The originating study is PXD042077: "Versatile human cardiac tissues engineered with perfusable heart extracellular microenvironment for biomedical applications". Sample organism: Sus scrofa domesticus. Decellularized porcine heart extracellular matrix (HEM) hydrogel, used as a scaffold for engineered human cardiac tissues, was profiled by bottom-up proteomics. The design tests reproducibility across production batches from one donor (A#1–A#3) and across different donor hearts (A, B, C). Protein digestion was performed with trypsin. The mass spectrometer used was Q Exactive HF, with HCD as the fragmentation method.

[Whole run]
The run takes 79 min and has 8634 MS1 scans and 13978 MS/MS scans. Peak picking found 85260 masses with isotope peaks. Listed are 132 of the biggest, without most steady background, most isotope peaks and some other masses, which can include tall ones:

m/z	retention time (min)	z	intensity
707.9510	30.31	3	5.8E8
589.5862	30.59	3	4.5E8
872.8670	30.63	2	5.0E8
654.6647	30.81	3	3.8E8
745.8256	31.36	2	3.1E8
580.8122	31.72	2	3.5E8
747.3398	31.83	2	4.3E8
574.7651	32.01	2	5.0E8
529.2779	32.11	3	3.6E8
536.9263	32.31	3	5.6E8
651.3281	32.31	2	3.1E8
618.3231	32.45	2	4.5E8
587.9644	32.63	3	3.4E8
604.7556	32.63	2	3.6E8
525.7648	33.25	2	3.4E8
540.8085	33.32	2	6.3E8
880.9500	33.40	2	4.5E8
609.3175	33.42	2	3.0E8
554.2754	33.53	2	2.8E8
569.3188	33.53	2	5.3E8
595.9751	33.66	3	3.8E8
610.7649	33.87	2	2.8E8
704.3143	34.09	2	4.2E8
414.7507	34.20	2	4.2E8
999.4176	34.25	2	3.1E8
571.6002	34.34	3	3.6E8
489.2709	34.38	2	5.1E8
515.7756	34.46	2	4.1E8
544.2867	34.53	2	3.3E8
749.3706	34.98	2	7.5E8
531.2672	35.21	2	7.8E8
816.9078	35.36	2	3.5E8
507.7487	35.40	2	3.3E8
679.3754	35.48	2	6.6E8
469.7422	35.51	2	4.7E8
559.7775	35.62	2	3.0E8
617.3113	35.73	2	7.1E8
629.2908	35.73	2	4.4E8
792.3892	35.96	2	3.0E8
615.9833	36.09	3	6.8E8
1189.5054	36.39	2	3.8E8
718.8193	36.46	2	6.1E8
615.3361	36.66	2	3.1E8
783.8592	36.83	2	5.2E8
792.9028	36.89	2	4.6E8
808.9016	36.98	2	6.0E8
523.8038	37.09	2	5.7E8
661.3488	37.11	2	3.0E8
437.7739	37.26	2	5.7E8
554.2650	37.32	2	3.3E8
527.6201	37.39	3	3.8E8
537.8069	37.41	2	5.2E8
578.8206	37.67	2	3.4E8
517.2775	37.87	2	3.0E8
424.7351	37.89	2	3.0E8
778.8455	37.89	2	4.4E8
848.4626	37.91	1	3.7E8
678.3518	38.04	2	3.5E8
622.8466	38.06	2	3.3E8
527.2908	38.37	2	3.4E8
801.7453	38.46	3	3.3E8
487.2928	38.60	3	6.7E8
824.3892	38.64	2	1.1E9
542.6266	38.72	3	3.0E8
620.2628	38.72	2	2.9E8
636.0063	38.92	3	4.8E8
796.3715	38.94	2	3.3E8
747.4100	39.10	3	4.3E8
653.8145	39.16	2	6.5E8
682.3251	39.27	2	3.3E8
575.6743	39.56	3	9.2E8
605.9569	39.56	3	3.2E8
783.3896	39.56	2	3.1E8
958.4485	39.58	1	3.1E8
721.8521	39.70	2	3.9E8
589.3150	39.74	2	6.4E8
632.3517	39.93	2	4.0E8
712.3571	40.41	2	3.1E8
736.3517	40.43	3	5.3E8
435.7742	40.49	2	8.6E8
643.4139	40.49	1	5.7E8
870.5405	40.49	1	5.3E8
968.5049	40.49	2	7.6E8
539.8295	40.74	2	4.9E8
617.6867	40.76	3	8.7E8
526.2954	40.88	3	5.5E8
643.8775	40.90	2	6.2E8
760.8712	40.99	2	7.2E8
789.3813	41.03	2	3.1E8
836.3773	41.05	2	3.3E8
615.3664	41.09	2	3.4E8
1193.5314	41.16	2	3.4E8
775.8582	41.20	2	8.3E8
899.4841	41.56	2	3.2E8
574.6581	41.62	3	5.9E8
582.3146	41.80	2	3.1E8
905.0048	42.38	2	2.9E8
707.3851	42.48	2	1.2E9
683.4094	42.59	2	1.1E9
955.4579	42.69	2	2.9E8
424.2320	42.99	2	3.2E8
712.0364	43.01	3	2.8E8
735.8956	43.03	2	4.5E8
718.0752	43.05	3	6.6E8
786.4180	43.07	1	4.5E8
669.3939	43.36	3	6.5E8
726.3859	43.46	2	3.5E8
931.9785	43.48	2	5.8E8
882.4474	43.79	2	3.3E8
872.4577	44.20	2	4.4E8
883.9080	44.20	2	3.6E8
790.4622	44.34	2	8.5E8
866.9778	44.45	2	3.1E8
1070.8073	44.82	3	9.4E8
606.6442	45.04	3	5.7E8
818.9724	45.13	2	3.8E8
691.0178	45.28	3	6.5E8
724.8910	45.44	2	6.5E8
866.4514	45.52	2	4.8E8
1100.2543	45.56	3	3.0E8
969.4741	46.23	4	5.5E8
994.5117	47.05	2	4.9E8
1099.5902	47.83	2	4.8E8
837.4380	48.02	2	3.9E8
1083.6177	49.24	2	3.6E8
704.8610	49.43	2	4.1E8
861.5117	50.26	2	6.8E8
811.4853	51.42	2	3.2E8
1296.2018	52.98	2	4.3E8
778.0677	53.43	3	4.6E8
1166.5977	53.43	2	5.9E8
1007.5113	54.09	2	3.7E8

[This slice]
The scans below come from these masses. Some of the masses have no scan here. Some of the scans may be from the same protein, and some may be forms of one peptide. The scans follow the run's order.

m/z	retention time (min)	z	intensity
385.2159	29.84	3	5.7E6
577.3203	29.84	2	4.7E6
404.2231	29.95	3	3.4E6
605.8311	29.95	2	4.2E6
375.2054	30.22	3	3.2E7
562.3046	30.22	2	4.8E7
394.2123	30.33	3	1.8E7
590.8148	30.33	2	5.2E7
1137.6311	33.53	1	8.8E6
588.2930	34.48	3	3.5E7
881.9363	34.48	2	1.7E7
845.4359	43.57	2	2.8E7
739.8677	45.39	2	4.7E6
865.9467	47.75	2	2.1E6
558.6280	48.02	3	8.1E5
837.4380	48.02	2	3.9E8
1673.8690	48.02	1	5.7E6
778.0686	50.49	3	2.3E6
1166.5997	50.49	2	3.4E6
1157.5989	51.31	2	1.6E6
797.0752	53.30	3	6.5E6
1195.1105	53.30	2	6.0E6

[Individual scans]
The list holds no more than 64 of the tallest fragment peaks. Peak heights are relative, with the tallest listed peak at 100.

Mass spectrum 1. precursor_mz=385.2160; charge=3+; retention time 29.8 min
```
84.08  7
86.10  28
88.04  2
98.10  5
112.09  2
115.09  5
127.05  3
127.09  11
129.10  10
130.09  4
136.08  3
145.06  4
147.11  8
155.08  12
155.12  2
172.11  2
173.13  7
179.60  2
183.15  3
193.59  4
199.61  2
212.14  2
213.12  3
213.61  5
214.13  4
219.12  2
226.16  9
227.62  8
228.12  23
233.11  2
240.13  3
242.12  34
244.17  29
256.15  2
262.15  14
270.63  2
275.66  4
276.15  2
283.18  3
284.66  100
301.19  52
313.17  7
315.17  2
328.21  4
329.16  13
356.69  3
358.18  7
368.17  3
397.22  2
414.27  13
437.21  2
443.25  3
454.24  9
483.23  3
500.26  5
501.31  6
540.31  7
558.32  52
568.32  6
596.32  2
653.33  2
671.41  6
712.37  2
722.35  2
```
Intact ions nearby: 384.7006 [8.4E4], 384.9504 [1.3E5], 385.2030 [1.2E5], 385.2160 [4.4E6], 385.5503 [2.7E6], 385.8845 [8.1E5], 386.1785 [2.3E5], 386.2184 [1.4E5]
Explained peaks: 558.32 [y6], 301.19 [y3], 242.12 [b5^2], 244.17 [y2], 86.10 [L/I immonium], 414.27 [y4], 329.16 [b3], 155.08 [int(GP)], 127.09 [int(GP-CO)], 129.10 [y1-H2O], 226.16 [y2-H2O], 147.11 [y1], 84.08 [K-NH3 immonium], 540.31 [y6-H2O], 568.32 [a6], 671.41 [y7], 193.59 [b4^2], 145.06 [a2], 214.13 [int(RG)], 130.09 [y1-NH3], 283.18 [y3-H2O], 483.23 [b5], 368.17 [b4-H2O], 315.17 [int(GSIG)], 233.11 [b5-H2O^2], 653.33 [b7], 112.09 [R-NH3 immonium], 88.04 [D immonium], 722.35 [b8-H2O], 596.32 [b6]
Top candidate: GDRGPIGSIGPK
How sure: secure
Could also be: n/a

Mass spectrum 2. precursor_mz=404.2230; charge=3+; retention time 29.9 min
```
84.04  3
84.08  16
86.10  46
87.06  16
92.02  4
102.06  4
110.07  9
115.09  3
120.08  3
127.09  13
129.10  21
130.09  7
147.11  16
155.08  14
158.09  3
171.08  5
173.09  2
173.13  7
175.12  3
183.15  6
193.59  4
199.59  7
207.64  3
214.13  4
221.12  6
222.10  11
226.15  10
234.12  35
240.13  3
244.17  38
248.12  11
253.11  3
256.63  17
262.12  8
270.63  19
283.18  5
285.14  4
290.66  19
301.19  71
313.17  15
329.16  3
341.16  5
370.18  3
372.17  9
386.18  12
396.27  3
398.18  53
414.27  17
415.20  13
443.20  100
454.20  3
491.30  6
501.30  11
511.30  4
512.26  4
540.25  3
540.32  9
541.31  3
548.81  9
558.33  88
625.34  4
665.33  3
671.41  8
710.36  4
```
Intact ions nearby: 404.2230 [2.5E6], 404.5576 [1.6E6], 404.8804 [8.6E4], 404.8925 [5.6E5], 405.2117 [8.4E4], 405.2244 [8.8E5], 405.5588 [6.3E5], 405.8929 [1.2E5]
Against scan 1, this peptide measures about 57.02 Da heavier. Recurring here: that scan's y1, y2, y3, y4, y6 and y7. Moved by the same mass, divided by the ion's charge: scan 1's b3 to 386.18, b4^2 to 222.10, b5 to 540.25, b5^2 to 270.63, b7 to 710.36.
Explained peaks: 443.20 [b4], 558.33 [y6], 301.19 [y3], 86.10 [L/I immonium], 244.17 [y2], 129.10 [y1-H2O], 270.63 [b5^2], 414.27 [y4], 147.11 [y1], 84.08 [K-NH3 immonium], 87.06 [a1], 155.08 [int(GP)], 127.09 [int(GP-CO)], 415.20 [a4], 386.18 [b3], 501.30 [y5], 222.10 [b4^2], 226.15 [y2-H2O], 540.32 [y6-H2O], 548.81 [y11^2], 671.41 [y7], 262.12 [b5-NH3^2], 130.09 [y1-NH3], 491.30 [y10^2], 283.18 [y3-H2O], 214.13 [int(RG)], 710.36 [b7], 193.59 [b3^2], 512.26 [a5], 329.16 [int(DRG)], 540.25 [b5], 207.64 [y4^2]
Top candidate: (+57.02)-GDRGPIGSIGPK
How sure: probable
Could also be: n/a

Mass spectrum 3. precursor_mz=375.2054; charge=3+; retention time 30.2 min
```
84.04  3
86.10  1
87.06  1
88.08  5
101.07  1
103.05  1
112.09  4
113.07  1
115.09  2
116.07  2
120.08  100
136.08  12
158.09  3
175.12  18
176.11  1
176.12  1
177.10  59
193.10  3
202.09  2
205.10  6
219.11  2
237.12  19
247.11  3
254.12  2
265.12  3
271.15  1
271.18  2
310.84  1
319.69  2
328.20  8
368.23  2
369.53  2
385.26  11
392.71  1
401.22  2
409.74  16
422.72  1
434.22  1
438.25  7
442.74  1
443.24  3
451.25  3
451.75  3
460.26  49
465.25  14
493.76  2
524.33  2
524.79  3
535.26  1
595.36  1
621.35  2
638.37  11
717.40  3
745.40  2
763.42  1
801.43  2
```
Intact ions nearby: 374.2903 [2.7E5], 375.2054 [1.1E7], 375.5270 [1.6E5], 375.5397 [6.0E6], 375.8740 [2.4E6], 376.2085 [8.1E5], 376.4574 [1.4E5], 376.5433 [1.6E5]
Explained peaks: 120.08 [F immonium], 177.10 [a2], 460.26 [y7^2], 237.12 [int(TY-CO)], 175.12 [y1], 409.74 [y6^2], 136.08 [Y immonium], 638.37 [y5-NH3], 385.26 [y3], 328.20 [y5^2], 205.10 [b2], 112.09 [R-NH3 immonium], 524.79 [y8-H2O^2], 247.11 [int(TY-H2O)], 451.75 [y7-NH3^2], 451.25 [y7-H2O^2], 158.09 [y1-NH3], 265.12 [int(TY)], 319.69 [y5-NH3^2], 271.18 [y4^2], 368.23 [y3-NH3], 524.33 [y4-NH3], 801.43 [y6-NH3], 401.22 [y6-NH3^2], 87.06 [N immonium], 535.26 [int(TYNR)], 434.22 [int(YNR)], 86.10 [L/I immonium], 271.15 [int(NR)]
Top candidate: GFTYNRPLR
How sure: secure
Could also be: n/a

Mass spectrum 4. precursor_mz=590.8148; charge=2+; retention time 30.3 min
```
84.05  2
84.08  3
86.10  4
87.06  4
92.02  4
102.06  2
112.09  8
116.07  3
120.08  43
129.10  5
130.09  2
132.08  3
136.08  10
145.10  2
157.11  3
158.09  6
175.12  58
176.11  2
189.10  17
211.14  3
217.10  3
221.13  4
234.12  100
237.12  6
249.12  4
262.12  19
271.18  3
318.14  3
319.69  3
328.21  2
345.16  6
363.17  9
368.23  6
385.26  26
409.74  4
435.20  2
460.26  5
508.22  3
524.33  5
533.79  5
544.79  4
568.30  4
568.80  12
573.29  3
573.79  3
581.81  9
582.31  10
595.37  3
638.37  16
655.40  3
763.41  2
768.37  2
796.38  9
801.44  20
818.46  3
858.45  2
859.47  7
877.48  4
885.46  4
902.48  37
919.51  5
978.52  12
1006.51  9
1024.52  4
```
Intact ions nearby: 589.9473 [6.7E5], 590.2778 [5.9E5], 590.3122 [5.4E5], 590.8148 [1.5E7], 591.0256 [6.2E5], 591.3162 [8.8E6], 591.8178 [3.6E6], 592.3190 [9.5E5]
Relative to scan 3, this peptide measures about 57.02 Da heavier. Recurring here: that scan's y1, y3, y4^2, y5^2, y6^2 and y7^2. Shifted by that mass: that scan's b2 to 262.12.
Explained peaks: 234.12 [a2], 175.12 [y1], 120.08 [F immonium], 902.48 [y7-NH3], 385.26 [y3], 801.44 [y6-NH3], 262.12 [b2], 638.37 [y5-NH3], 978.52 [a8], 582.31 [parent-NH3^2], 136.08 [Y immonium], 581.81 [parent-H2O^2], 363.17 [b3], 1006.51 [b8], 796.38 [b6], 112.09 [R-NH3 immonium], 345.16 [b3-H2O], 368.23 [y3-NH3], 158.09 [y1-NH3], 533.79 [y8^2], 524.33 [y4-NH3], 460.26 [y7^2], 919.51 [y7], 87.06 [a1], 86.10 [L/I immonium], 409.74 [y6^2], 249.12 [int(FT)], 221.13 [int(FT-CO)], 157.11 [y1-H2O], 655.40 [y5], 319.69 [y5-NH3^2], 508.22 [b4-H2O], 271.18 [y4^2], 818.46 [y6], 211.14 [int(PL)], 768.37 [a6], 328.21 [y5^2]
Top candidate: (+57.02)-GFTYNRPLR
How sure: probable
Could also be: n/a

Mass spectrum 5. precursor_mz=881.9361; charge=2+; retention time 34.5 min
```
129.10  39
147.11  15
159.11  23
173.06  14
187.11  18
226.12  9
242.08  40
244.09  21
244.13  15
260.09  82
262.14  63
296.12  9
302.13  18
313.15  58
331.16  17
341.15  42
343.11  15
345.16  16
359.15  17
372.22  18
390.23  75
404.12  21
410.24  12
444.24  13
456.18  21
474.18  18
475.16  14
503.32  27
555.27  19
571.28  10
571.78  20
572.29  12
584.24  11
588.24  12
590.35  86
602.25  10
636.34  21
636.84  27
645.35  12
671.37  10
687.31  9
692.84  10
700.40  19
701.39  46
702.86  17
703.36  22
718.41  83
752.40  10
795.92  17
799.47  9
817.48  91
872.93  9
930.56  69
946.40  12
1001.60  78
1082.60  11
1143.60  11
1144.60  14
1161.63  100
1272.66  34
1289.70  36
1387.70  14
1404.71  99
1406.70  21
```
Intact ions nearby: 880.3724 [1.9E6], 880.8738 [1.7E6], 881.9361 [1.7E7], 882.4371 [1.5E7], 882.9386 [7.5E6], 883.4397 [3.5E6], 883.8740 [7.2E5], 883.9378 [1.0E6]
Explained peaks: 1161.63 [y10], 1404.71 [y12], 817.48 [y7], 590.35 [y5], 718.41 [y6], 260.09 [b3], 1001.60 [y9], 390.23 [y3], 930.56 [y8], 262.14 [y2], 701.39 [y6-NH3], 341.15 [b4-H2O], 242.08 [b3-H2O], 129.10 [y1-H2O], 1289.70 [y11], 1272.66 [y11-NH3], 636.84 [y11-NH3^2], 503.32 [y4], 159.11 [int(SV-CO)], 703.36 [y12^2 M+1], 636.34 [y11-H2O^2], 404.12 [int(DQC(+57.02))], 244.09 [int(DQ)], 700.40 [y6-H2O], 302.13 [int(DSV)], 474.18 [b5], 187.11 [int(SV)], 372.22 [y3-H2O], 702.86 [y12^2], 795.92 [y14^2], 331.16 [a4], 359.15 [b4], 345.16 [int(C(+57.02)AL)], 244.13 [y2-H2O], 147.11 [y1], 173.06 [b2], 475.16 [int(DQC(+57.02)A)], 1387.70 [y12-NH3], 1144.60 [y10-NH3], 946.40 [b9], 645.35 [y11^2], 584.24 [b6-H2O], 752.40 [y13^2], 602.25 [b6], 799.47 [y7-H2O], 872.93 [parent-H2O^2]
Top candidate: GDSVDQC(+57.02)ALVQSIKDK
How sure: secure
Could also be: n/a

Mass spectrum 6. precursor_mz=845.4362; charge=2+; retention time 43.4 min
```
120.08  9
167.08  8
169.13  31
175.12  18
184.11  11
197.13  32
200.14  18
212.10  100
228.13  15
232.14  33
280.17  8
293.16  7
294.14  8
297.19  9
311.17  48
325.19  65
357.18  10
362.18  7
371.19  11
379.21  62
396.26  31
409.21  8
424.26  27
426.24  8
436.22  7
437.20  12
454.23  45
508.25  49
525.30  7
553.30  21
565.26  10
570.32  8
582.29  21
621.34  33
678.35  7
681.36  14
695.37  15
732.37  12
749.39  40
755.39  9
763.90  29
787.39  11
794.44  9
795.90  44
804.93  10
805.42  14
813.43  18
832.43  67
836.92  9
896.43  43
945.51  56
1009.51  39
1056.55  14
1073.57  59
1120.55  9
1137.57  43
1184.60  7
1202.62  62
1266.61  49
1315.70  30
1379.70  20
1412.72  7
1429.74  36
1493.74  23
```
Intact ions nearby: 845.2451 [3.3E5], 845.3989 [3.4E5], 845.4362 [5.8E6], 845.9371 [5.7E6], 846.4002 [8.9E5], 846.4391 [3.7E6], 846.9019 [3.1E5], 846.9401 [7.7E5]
Explained peaks: 212.10 [int(PN)], 832.43 [y7-CH4SO], 325.19 [int(PNL)], 379.21 [y3], 1202.62 [y10-CH4SO], 1073.57 [y9-CH4SO], 945.51 [y8-CH4SO], 1266.61 [y10], 508.25 [y4], 311.17 [b3], 454.23 [int(PNLE)], 795.90 [y13^2], 896.43 [y7], 1137.57 [y9], 749.39 [y6], 1009.51 [y8], 1429.74 [y12-CH4SO], 621.34 [y5], 232.14 [y2], 197.13 [b2], 169.13 [a2], 396.26 [a4], 1315.70 [y11-CH4SO], 763.90 [y13-CH4SO^2], 424.26 [b4], 1493.74 [y12], 553.30 [b5], 582.29 [int(PNLEQ)], 1379.70 [y11], 200.14 [int(NL-CO)], 175.12 [y1], 813.43 [parent-CH4SO^2], 228.13 [int(NL)], 695.37 [int(PNLEQL)], 681.36 [b6], 732.37 [y6-NH3], 184.11 [int(PN-CO)], 371.19 [int(LEQ)], 787.39 [y13-NH3^2], 357.18 [int(NLE)], 836.92 [parent-NH3^2], 120.08 [F immonium], 794.44 [b7], 1120.55 [y9-NH3], 294.14 [b3-NH3], 293.16 [b3-H2O], 525.30 [a5], 362.18 [y3-NH3]
Top candidate: VPNLEQLM(+15.99)QLEFGR
How sure: secure
Could also be: n/a

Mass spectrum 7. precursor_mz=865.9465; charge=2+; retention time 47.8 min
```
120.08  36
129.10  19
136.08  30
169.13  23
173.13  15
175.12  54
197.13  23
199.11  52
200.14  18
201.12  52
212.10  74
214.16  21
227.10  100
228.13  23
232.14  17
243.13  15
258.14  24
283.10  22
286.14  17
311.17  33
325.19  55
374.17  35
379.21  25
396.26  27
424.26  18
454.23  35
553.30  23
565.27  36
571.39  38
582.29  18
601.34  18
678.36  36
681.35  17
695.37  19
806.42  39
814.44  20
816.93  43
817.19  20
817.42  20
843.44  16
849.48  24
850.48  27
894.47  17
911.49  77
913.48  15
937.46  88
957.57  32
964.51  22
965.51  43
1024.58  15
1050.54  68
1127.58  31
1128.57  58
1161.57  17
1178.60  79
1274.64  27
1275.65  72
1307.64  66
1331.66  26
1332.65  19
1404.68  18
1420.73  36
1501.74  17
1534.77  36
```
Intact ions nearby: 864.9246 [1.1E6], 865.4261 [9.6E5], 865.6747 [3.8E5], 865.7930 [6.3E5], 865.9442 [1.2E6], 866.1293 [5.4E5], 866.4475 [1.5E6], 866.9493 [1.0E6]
Compared with scan 6, the neutral mass is about 41.02 Da heavier. Recurring here: that scan's b2, b3, b4, b5, b6, y1, y2 and y3. Shifted by that mass: that scan's y7 to 937.46, y8 to 1050.54, y9 to 1178.60, y10 to 1307.64, y11 to 1420.73.
Explained peaks: 937.46 [y7], 1178.60 [y9], 1050.54 [y8], 1307.64 [y10], 325.19 [int(PNL)], 175.12 [y1], 806.42 [y6], 120.08 [F immonium], 678.36 [y5], 565.27 [y4], 1420.73 [y11], 1534.77 [y12], 454.23 [int(PNLE)], 311.17 [b3], 396.26 [a4], 379.21 [y3], 197.13 [b2], 553.30 [b5], 169.13 [a2], 695.37 [int(PNLEQL)], 582.29 [int(PNLEQ)], 424.26 [b4], 1161.57 [y9-NH3], 232.14 [y2], 681.35 [b6]
Top candidate: VPNLEQLMQLE(+57.02)FGR
How sure: probable
Could also be: n/a

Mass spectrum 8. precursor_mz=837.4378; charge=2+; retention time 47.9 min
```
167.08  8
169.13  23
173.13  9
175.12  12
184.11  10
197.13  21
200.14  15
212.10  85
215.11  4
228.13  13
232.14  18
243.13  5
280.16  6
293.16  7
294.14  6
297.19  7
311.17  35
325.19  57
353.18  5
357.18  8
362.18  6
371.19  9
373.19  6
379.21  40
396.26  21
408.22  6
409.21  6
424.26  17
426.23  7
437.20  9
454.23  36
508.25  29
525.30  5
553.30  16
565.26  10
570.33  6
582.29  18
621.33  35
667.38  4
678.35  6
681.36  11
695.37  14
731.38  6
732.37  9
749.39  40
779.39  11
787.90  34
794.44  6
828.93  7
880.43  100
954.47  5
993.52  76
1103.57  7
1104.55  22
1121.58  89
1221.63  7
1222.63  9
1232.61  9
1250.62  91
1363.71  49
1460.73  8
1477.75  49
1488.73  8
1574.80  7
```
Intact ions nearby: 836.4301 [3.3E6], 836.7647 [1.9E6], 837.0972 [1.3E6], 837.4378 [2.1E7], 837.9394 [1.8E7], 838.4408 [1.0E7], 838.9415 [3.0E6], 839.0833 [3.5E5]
Against scan 7, the neutral mass is about 57.02 Da lighter. Shared peaks include that scan's b2, b3, b4, b5, b6, y1, y2 and y3. Shifted by that mass: scan 7's y4 to 508.25, y5 to 621.33, y6 to 749.39, y7 to 880.43, y8 to 993.52.
Explained peaks: 880.43 [y7], 1250.62 [y10], 1121.58 [y9], 212.10 [int(PN)], 993.52 [y8], 325.19 [int(PNL)], 1363.71 [y11], 1477.75 [y12], 379.21 [y3], 749.39 [y6], 454.23 [int(PNLE)], 311.17 [b3], 621.33 [y5], 787.90 [y13^2], 508.25 [y4], 169.13 [a2], 1104.55 [y9-NH3], 396.26 [a4], 197.13 [b2], 582.29 [int(PNLEQ)], 232.14 [y2], 424.26 [b4], 553.30 [b5], 200.14 [int(NL-CO)], 695.37 [int(PNLEQL)], 228.13 [int(NL)], 175.12 [y1], 681.36 [b6], 779.39 [y13-NH3^2], 184.11 [int(PN-CO)], 371.19 [int(LEQ)], 1232.61 [y10-H2O], 732.37 [y6-NH3], 1460.73 [y12-NH3], 357.18 [int(NLE)], 1574.80 [y13], 293.16 [b3-H2O], 828.93 [parent-NH3^2], 1103.57 [y9-H2O], 294.14 [b3-NH3], 373.19 [int(QLM)], 362.18 [y3-NH3], 794.44 [b7], 731.38 [y6-H2O], 353.18 [int(LEQ-H2O)], 525.30 [a5], 243.13 [int(LE)], 215.11 [y2-NH3]
Top candidate: VPNLEQLMQLEFGR
How sure: secure
Could also be: n/a

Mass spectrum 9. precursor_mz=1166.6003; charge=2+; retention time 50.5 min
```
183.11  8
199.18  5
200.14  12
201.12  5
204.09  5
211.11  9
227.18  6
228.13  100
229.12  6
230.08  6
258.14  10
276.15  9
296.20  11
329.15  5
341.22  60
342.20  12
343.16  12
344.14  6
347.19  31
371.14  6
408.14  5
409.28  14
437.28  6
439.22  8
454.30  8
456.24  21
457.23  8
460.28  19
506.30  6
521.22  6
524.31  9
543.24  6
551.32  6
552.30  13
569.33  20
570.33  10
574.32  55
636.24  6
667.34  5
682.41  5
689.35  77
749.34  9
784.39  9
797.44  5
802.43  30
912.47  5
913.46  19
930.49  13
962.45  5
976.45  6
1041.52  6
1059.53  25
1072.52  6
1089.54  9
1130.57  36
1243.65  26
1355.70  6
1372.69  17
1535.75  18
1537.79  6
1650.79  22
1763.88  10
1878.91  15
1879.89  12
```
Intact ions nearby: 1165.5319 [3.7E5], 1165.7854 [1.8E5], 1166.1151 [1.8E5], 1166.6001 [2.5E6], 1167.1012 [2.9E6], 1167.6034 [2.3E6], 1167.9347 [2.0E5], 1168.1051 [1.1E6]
Explained peaks: 228.13 [b2], 689.35 [y6], 341.22 [b3], 574.32 [y5], 1130.57 [y10], 347.19 [y3], 802.43 [y7], 1243.65 [y11], 1059.53 [y9], 1650.79 [y14], 456.24 [int(NLLD)], 569.33 [b5], 460.28 [y4], 913.46 [y8-NH3], 1535.75 [y13], 1372.69 [y12], 1878.91 [y16], 930.49 [y8], 552.30 [b5-NH3], 200.14 [a2], 343.16 [int(LDN)], 342.20 [int(LLD)], 1763.88 [y15], 258.14 [y2-H2O], 211.11 [b2-NH3], 276.15 [y2], 1089.54 [b9], 457.23 [int(LDLD)], 454.30 [b4], 551.32 [b5-H2O], 1041.52 [y9-H2O], 344.14 [int(DLD)], 230.08 [int(DN)], 229.12 [int(LD)], 521.22 [int(LDYE)], 1072.52 [b9-NH3], 227.18 [int(LL)], 437.28 [b4-NH3], 797.44 [b7], 912.47 [y8-H2O], 329.15 [int(AEQ)], 682.41 [b6], 199.18 [int(LL-CO)], 408.14 [int(DYE)], 201.12 [int(LD-CO)]
Top candidate: LNLLDLDYELAEQLDNIAEK
How sure: secure
Could also be: n/a

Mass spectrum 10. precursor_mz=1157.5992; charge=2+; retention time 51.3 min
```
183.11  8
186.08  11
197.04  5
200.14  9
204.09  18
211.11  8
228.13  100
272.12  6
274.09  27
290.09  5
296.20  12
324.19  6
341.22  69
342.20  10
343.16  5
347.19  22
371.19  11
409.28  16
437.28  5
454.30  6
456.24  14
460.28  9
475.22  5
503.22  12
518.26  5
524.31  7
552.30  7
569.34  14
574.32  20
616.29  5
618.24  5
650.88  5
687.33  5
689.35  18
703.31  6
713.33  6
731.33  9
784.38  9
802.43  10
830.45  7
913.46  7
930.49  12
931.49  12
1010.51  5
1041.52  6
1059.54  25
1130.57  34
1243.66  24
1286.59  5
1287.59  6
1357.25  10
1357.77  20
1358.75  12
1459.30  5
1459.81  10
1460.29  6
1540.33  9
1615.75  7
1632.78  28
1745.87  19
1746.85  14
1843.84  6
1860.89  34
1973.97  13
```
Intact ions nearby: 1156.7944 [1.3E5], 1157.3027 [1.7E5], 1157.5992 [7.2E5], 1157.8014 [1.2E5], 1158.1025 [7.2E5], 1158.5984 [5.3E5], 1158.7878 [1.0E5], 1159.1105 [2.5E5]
Against scan 9, the neutral mass is about 18.00 Da lighter. The peaks in common include scan 9's y4, y5, y6, y7, y8, y9, y10 and y11. Moved by the same mass: scan 9's y14 to 1632.78, y15 to 1745.87, y16 to 1860.89.
Explained peaks: 228.13 [b2], 341.22 [b3], 1860.89 [y16], 1130.57 [y10], 1632.78 [y14], 1059.54 [y9], 1243.66 [y11], 347.19 [y3], 574.32 [y5], 1745.87 [y15], 689.35 [y6], 569.34 [b5], 456.24 [int(NLLD)], 1973.97 [y17], 503.22 [int(LD(-18.01)YE)], 931.49 [y8 M+1], 930.49 [y8], 371.19 [int(EQL)], 802.43 [y7], 342.20 [int(LLD)], 200.14 [a2], 460.28 [y4], 211.11 [b2-NH3], 1615.75 [y14-NH3], 913.46 [y8-NH3], 552.30 [b5-NH3], 1843.84 [y16-NH3], 454.30 [b4], 324.19 [b3-NH3], 1041.52 [y9-H2O], 343.16 [int(LDN)], 437.28 [b4-NH3]
Top candidate: LNLLDLD(-18.01)YELAEQLDNIAEK
How sure: favoured
Could also be: LNLLDLDYE(-18.01)LAEQLDNIAEK (outside chance)
Localization is not certain.

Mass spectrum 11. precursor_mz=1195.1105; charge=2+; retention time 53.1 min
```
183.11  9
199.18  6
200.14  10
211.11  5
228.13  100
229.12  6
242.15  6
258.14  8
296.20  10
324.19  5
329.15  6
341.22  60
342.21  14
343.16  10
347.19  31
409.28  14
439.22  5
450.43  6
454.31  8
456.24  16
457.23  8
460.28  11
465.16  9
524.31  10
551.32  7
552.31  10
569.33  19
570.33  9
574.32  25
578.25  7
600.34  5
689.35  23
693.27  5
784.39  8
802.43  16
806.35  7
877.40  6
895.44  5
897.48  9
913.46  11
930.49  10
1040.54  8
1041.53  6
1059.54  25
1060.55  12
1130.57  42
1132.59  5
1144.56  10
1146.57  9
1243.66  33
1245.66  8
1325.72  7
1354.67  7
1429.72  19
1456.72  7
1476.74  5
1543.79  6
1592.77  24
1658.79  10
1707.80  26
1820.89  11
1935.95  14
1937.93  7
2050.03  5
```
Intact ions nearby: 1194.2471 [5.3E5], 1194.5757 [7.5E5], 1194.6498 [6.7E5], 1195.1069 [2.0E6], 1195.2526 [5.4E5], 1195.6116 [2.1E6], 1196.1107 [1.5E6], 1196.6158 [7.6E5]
Relative to scan 9, this peptide measures about 57.02 Da heavier. Shared peaks include scan 9's y4, y5, y6, y7, y8, y9, y10 and y11. Moved by the same mass: that scan's b9 to 1146.57, y12 to 1429.72, y13 to 1592.77, y14 to 1707.80, y15 to 1820.89.
Explained peaks: 228.13 [b2], 341.22 [b3], 1130.57 [y10], 1243.66 [y11], 347.19 [y3], 1707.80 [y14], 1059.54 [y9], 574.32 [y5], 1592.77 [y13], 689.35 [y6], 1429.72 [y12], 569.33 [b5], 802.43 [y7], 456.24 [int(NLLD)], 1935.95 [y16], 342.21 [int(LLD)], 460.28 [y4], 913.46 [y8-NH3], 1820.89 [y15], 552.31 [b5-NH3], 930.49 [y8], 200.14 [a2], 343.16 [int(LDN)], 1146.57 [b9], 465.16 [int(DYE(+57.02))], 258.14 [y2-H2O], 454.31 [b4], 551.32 [b5-H2O], 578.25 [int(LDYE(+57.02))], 1041.53 [y9-H2O], 229.12 [int(LD)], 242.15 [int(QL)], 329.15 [int(AEQ)], 324.19 [b3-NH3], 211.11 [b2-NH3]
Top candidate: LNLLDLDYE(+57.02)LAEQLDNIAEK
How sure: probable
Could also be: n/a

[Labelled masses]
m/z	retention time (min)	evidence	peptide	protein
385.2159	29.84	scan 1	GDRGPIGSIGPK	COL6A3
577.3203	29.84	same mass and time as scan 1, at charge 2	GDRGPIGSIGPK	COL6A3
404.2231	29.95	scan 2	(+57.02)-GDRGPIGSIGPK	COL6A3
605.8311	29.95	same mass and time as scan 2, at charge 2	(+57.02)-GDRGPIGSIGPK	COL6A3
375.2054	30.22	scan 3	GFTYNRPLR	COL6A3
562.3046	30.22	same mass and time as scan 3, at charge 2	GFTYNRPLR	COL6A3
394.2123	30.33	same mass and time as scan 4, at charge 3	(+57.02)-GFTYNRPLR	COL6A3
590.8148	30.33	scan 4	(+57.02)-GFTYNRPLR	COL6A3
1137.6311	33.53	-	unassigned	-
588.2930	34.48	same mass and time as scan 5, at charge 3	GDSVDQC(+57.02)ALVQSIKDK	COL6A3
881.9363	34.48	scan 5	GDSVDQC(+57.02)ALVQSIKDK	COL6A3
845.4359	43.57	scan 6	VPNLEQLM(+15.99)QLEFGR	COL6A3
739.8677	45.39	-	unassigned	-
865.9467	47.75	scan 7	VPNLEQLMQLE(+57.02)FGR	COL6A3
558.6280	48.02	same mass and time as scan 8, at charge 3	VPNLEQLMQLEFGR	COL6A3
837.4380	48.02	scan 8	VPNLEQLMQLEFGR	COL6A3
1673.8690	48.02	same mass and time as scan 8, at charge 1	VPNLEQLMQLEFGR	COL6A3
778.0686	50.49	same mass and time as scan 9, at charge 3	LNLLDLDYELAEQLDNIAEK	COL6A3
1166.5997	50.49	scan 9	LNLLDLDYELAEQLDNIAEK	COL6A3
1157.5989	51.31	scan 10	LNLLDLD(-18.01)YELAEQLDNIAEK (site uncertain)	COL6A3
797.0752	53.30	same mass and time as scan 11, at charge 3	LNLLDLDYE(+57.02)LAEQLDNIAEK	COL6A3
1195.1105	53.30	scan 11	LNLLDLDYE(+57.02)LAEQLDNIAEK	COL6A3

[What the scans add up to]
- Scans 1, 2, 3, 4, 5, 6, 7, 8, 9, 10 and 11: 5 peptides of Collagen alpha-3(VI) chain (COL6A3, A0A8D0XST9). These scans cover residues 1984-2026, 2040-2051 and 2370-2385 of its 3191 residues.